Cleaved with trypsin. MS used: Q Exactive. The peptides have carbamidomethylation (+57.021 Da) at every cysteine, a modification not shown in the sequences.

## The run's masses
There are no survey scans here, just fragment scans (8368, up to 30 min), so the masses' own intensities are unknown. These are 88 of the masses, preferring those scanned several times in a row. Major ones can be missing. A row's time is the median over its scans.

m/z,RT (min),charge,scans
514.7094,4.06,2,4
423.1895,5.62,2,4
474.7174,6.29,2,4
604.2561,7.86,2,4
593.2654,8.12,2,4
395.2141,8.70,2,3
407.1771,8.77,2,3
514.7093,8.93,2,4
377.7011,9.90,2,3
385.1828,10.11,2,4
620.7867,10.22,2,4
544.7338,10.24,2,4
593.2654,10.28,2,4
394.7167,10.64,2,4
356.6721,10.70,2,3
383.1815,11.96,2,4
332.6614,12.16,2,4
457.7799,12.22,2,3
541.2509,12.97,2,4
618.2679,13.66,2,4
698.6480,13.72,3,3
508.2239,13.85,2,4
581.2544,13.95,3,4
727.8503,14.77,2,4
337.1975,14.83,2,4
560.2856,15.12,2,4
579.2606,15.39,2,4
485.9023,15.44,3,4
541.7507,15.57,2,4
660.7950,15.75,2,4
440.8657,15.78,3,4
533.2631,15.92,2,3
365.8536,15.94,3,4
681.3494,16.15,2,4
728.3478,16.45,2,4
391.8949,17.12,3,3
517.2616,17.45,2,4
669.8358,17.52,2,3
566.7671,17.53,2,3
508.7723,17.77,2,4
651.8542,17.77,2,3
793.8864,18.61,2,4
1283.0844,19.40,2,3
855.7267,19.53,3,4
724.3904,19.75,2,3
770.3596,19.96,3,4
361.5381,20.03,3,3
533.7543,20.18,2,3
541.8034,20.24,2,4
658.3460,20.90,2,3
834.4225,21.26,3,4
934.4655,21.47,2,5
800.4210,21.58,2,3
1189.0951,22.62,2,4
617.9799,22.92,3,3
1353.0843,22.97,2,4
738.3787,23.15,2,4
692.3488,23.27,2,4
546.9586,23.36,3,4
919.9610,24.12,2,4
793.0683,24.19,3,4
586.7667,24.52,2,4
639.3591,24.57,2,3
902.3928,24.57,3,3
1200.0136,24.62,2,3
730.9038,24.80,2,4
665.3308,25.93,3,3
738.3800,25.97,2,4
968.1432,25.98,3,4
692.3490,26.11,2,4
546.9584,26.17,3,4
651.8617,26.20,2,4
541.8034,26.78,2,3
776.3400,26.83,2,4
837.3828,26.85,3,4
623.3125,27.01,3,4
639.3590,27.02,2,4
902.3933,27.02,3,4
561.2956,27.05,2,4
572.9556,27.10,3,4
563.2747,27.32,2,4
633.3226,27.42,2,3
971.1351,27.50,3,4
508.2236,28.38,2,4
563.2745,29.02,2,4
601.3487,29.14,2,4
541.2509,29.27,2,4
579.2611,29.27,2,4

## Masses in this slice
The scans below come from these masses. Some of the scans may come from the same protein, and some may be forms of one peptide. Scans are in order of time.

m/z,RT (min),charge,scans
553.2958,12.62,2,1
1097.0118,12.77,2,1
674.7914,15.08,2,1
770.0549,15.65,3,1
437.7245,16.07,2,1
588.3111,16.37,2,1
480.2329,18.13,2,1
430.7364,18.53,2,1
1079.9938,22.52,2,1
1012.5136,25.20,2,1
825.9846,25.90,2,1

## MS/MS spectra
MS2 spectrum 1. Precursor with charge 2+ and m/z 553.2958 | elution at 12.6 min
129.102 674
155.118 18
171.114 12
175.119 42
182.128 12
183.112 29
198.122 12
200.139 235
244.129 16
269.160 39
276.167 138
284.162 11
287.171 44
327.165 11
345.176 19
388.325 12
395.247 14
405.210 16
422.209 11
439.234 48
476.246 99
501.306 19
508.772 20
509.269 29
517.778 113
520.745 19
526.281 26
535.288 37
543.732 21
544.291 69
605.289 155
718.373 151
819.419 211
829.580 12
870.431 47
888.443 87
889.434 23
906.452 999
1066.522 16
Ions assigned:
175.119: y1 +R
276.167: y2 +T
405.210: y3 +E
476.246: y4 +A
605.289: y5 +E
718.373: y6 +L
819.419: y7 +T
906.452: y8 +S
517.778: y9++ +K
200.139: b2 +AK
287.171: b3 +S
501.306: b5 +TL
888.443: y8-H2O
889.434: y8-NH3
508.772: y9-H2O++
509.269: y9-NH3++
182.128: b2-H2O
183.112: b2-NH3
269.160: b3-H2O
544.291: p-H2O++
ID: AKSTLEAETR, probability 99%

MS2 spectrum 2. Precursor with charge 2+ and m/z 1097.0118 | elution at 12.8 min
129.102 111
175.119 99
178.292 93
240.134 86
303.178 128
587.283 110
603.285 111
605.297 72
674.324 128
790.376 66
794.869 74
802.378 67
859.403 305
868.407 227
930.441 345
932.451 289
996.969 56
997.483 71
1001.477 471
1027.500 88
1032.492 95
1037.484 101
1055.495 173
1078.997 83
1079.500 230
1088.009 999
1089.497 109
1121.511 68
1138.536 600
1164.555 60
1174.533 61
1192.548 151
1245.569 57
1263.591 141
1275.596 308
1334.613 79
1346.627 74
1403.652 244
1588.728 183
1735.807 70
Ions assigned:
175.119: y1 +R
303.178: y3 +AG
603.285: y6 +GNE
674.324: y7 +A
802.378: y8 +Q
859.403: y9 +G
930.441: y10 +A
1001.477: y11 +A
1138.536: y12 +H
1275.596: y13 +H
1346.627: y14 +A
1403.652: y15 +G
1588.728: y17 +GQ
794.869: y17++
1735.807: y18 +F
868.407: y18++
932.451: y19++ +K
996.969: y20++ +E
1032.492: y21++ +A
605.297: b5
790.376: b7 +GQ
1055.495: b10 +GAH
1192.548: b11 +H
1263.591: b12 +A
1334.613: b13 +A
1121.511: y12-NH3
587.283: b5-H2O
1037.484: b10-H2O
1174.533: b11-H2O
1245.569: b12-H2O
1027.500: a10
1164.555: a11
1088.009: p-H2O++
ID: EAEKFGQGAHHAAGQAGNEAGR, probability 99%

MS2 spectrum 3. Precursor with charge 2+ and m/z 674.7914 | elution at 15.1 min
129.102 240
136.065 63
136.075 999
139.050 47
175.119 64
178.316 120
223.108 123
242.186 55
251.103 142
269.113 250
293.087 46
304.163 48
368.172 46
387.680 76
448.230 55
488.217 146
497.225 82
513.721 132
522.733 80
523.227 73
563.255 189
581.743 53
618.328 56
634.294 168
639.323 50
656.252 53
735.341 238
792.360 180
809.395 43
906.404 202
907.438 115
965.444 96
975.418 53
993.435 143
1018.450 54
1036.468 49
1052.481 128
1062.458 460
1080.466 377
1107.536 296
Ions assigned:
269.113: y2 +YS
448.230: b4
563.255: b5 +D
634.294: b6 +A
735.341: b7 +T
368.172: b7++
792.360: b8 +G
906.404: b9 +N
993.435: b10 +S
497.225: b10++
1080.466: b11 +S
251.103: y2-H2O
387.680: b8-H2O++
975.418: b10-H2O
488.217: b10-H2O++
1062.458: b11-H2O
965.444: a10
136.075: Y immonium
ID: RGSFDATGNSSYS, probability 99%

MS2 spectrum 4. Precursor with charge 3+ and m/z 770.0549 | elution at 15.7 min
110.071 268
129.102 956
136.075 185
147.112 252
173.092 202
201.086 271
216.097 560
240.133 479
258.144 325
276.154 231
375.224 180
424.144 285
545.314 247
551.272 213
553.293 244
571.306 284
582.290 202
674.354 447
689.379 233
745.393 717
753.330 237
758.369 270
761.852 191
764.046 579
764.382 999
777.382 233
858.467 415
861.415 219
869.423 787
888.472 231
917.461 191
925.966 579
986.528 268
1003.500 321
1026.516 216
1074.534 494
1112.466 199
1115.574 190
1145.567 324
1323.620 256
Ions assigned:
147.112: y1 +K
276.154: y2 +E
375.224: y3 +V
689.379: y6 +GKE
888.472: y8 +QA
1003.500: y9 +D
1074.534: y10 +A
1145.567: y11 +A
869.423: y17++
925.966: y18++ +L
201.086: b2 +EA
571.306: b5 +EKL
1026.516: b10
582.290: b11++ +H
129.102: y1-H2O
258.144: y2-H2O
917.461: y18-NH3++
553.293: b5-H2O
173.092: a2
764.046: p-H2O+++
764.382: p-NH3+++
110.071: H immonium
ID: EAEKLGQGVNHAADQAGKEVEK, probability 99%

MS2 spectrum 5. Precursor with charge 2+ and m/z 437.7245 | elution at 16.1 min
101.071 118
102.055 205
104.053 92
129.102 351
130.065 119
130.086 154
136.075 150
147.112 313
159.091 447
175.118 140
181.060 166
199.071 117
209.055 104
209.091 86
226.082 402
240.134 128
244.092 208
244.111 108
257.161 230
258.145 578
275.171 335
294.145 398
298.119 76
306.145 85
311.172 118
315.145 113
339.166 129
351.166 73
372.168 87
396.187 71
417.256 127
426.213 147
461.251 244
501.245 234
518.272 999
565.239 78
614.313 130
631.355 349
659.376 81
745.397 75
Ions assigned:
147.112: y1 +K
275.171: y2 +Q
461.251: y3 +W
518.272: y4 +G
631.355: y5 +L
745.397: y6 +N
244.092: b2 +EN
129.102: y1-H2O
130.086: y1-NH3
257.161: y2-H2O
258.145: y2-NH3
501.245: y4-NH3
226.082: b2-H2O
339.166: b3-H2O
396.187: b4-H2O
102.055: a1
315.145: internal WQ
372.168: internal GWQ
101.071: Q immonium
159.091: W immonium
ID: ENLGWQK, probability 99%

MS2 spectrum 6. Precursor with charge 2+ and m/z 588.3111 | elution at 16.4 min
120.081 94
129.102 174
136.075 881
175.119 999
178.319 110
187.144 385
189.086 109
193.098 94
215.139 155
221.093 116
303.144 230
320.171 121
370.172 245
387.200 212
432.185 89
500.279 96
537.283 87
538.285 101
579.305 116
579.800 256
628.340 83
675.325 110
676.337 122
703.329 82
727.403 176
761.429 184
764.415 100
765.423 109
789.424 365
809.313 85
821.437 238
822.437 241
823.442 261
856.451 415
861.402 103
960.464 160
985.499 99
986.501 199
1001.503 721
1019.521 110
Ions assigned:
175.119: y1 +R
387.200: y3 +PD
500.279: y4 +L
628.340: y5 +Q
727.403: y6 +V
856.451: y7 +E
320.171: b2 +YR
676.337: b5 +EVQ
789.424: b6 +L
1001.503: b8 +PD
370.172: y3-NH3
303.144: b2-NH3
432.185: b3-NH3
761.429: a6
579.305: p-H2O++
579.800: p-NH3++
136.075: Y immonium
ID: YREVQLPDR, probability 99%

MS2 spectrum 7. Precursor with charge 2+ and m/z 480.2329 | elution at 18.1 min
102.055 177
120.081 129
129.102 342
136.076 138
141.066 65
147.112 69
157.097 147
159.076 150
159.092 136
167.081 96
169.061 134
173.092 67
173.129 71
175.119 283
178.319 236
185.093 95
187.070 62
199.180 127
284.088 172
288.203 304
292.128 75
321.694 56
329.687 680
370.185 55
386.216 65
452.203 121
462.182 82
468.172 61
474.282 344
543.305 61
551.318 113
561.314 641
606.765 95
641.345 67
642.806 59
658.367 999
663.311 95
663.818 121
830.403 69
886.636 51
Ions assigned:
175.119: y1 +R
288.203: y2 +I
474.282: y3 +W
561.314: y4 +S
658.367: y5 +P
329.687: y5++
187.070: b2 +EG
543.305: y4-H2O
641.345: y5-NH3
169.061: b2-H2O
284.088: b3-H2O
468.172: b5-H2O
102.055: a1
159.076: a2
157.097: internal PS-CO
167.081: internal PS-H2O
185.093: internal PS
159.092: W immonium
ID: EGDPSWIR, probability 99%

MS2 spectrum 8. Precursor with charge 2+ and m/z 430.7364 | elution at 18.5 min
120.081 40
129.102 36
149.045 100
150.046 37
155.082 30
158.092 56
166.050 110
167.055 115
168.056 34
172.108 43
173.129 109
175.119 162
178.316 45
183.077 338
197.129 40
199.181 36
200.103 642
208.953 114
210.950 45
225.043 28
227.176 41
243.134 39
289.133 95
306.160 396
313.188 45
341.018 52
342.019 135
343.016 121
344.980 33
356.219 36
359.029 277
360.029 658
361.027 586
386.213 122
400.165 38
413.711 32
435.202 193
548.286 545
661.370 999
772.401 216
Ions assigned:
175.119: y1 +R
306.160: y2 +M
435.202: y3 +E
548.286: y4 +L
661.370: y5 +I
200.103: b2 +AQ
313.188: b3 +I
158.092: y1-NH3
289.133: y2-NH3
772.401: y6-NH3
386.213: y6-H2O++
183.077: b2-NH3
172.108: a2
199.181: internal IL-CO
227.176: internal IL
243.134: internal LE
356.219: internal ILE
ID: AQILEMR, probability 99%

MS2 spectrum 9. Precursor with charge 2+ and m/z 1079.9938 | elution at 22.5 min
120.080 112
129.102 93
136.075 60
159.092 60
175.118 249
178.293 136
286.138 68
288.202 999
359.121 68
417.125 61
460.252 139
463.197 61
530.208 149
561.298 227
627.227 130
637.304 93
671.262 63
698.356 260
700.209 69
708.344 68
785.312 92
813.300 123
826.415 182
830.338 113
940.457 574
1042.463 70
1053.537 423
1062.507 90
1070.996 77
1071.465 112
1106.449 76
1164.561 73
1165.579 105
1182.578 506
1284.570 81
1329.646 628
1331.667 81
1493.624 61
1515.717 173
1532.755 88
Ions assigned:
175.118: y1 +R
288.202: y2 +L
460.252: y4 +GD
561.298: y5 +T
698.356: y6 +H
826.415: y7 +Q
940.457: y8 +N
1053.537: y9 +I
1182.578: y10 +E
1329.646: y11 +F
1515.717: y12 +W
286.138: b3 +LGD
530.208: b5 +ED
830.338: b7 +NW
1106.449: b9 +FE
1164.561: y10-H2O
627.227: b6-NH3
813.300: b7-NH3
1070.996: p-H2O++
1071.465: p-NH3++
359.121: internal EDN
417.125: internal GDED
463.197: internal WFE
120.080: F immonium
159.092: W immonium
ID: LGDEDNWFEINQHTGDLR, probability 99%

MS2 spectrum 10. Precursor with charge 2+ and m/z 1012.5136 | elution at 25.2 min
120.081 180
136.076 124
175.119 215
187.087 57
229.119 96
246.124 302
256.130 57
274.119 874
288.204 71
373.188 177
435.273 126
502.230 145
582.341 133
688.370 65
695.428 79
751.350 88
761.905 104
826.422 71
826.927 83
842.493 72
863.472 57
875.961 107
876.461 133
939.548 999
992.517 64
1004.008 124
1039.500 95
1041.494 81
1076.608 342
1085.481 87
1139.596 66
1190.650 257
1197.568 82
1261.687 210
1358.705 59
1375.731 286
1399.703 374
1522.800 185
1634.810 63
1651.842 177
Ions assigned:
175.119: y1 +R
288.204: y2 +I
435.273: y3 +F
582.341: y4 +F
695.428: y5 +L
842.493: y6 +F
939.548: y7 +P
1076.608: y8 +H
1190.650: y9 +N
1261.687: y10 +A
1375.731: y11 +N
688.370: y11++
1522.800: y12 +F
761.905: y12++
1651.842: y13 +E
826.422: y13++
875.961: y14++ +V
274.119: b2 +SW
373.188: b3 +V
502.230: b4 +E
1085.481: b9
1358.705: y11-NH3
1634.810: y13-NH3
246.124: a2
1004.008: p-NH3++
229.119: internal VE
120.081: F immonium
826.927: y13++ isotope
876.461: y14++ isotope
ID: SWVEFNANHPFLFFIR, probability 99%

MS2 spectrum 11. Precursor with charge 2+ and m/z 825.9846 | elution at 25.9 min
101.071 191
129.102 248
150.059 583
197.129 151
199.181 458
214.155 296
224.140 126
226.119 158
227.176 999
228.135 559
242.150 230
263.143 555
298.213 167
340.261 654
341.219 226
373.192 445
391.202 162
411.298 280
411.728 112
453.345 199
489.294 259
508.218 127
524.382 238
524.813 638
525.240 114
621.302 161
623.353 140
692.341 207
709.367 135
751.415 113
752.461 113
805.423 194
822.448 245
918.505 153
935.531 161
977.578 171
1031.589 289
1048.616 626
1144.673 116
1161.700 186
Ions assigned:
150.059: y1 +M
263.143: y2 +I
391.202: y3 +Q
227.176: b2 +LI
340.261: b3 +I
453.345: b4 +L
524.382: b5 +A
752.461: b8 +NGG
977.578: b10 +PQ
1048.616: b11 +A
1161.700: b12 +L
373.192: y3-H2O
1031.589: b11-NH3
1144.673: b12-NH3
199.181: a2
214.155: internal QI-CO
226.119: internal PQ
228.135: internal VQ
242.150: internal QI
298.213: internal ILA
341.219: internal LVQ
411.298: internal IILA
101.071: Q immonium
ID: LIILANGGPQALVQIM, probability 99%

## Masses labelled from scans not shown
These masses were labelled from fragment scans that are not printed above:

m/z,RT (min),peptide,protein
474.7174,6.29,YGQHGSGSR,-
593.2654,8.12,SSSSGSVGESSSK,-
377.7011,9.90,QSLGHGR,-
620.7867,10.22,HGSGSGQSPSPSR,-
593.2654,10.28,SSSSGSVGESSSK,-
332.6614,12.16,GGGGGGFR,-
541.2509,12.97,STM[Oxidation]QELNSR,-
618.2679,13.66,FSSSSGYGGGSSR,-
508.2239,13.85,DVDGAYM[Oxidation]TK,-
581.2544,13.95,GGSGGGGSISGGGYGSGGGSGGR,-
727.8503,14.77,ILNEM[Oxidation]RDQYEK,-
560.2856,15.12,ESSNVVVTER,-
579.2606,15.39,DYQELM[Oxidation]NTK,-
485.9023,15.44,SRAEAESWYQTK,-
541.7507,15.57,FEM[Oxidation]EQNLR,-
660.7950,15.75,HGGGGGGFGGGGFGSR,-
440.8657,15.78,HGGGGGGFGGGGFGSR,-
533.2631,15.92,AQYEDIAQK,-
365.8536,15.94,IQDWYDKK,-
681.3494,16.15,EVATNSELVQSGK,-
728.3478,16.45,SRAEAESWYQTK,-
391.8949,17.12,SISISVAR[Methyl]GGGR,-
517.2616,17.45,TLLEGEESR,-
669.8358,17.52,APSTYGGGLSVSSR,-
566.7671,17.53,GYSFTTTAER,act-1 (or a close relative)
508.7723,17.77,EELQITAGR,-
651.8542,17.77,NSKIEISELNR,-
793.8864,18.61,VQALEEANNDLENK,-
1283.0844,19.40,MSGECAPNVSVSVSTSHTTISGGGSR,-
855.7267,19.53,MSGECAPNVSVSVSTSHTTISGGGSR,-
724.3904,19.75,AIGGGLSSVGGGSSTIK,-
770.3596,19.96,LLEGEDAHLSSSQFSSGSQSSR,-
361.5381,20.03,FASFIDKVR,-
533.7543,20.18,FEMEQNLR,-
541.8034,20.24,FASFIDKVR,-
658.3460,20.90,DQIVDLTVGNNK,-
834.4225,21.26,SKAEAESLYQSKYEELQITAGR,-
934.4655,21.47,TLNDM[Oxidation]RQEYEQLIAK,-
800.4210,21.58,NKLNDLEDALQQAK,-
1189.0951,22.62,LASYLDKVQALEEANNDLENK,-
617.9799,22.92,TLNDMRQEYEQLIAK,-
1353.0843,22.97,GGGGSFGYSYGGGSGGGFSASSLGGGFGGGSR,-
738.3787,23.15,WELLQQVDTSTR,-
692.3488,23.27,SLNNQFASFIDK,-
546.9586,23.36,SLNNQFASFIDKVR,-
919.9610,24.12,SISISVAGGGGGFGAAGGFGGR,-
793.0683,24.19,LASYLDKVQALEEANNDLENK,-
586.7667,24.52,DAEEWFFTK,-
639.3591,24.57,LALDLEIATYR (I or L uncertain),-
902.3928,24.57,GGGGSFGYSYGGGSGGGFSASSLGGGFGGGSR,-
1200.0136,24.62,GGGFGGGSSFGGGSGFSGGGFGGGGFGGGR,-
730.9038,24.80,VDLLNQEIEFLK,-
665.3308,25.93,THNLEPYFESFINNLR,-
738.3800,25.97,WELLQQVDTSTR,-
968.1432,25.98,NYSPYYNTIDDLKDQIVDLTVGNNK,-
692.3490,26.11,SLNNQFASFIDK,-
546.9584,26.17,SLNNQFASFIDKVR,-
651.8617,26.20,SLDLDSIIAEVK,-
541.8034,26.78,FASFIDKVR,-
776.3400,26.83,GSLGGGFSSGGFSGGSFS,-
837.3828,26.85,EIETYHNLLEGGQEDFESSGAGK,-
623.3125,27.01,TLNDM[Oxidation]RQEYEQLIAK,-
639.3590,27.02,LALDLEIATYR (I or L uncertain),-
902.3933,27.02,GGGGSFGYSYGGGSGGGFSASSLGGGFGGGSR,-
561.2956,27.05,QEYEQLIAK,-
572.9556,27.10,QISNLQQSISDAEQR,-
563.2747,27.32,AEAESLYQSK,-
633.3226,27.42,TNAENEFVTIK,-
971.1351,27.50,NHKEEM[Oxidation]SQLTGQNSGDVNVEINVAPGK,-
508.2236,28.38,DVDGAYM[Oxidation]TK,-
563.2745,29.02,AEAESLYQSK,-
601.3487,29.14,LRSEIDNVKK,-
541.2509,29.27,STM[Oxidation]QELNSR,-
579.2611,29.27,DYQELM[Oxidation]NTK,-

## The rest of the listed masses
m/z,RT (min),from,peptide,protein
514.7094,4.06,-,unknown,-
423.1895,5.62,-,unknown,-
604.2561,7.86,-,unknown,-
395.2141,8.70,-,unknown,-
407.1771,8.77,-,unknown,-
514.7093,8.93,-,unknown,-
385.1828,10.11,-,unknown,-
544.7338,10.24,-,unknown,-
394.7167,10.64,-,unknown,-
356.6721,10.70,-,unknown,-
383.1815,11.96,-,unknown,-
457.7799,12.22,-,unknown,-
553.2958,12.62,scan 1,AKSTLEAETR,-
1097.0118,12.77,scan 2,EAEKFGQGAHHAAGQAGNEAGR,-
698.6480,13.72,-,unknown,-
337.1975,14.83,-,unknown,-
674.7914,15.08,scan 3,RGSFDATGNSSYS,-
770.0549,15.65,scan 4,EAEKLGQGVNHAADQAGKEVEK,-
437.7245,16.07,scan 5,ENLGWQK,-
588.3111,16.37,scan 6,YREVQLPDR,-
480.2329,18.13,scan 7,EGDPSWIR,-
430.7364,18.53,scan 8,AQILEMR,-
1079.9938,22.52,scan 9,LGDEDNWFEINQHTGDLR,-
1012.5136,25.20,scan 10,SWVEFNANHPFLFFIR,-
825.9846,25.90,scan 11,LIILANGGPQALVQIM,-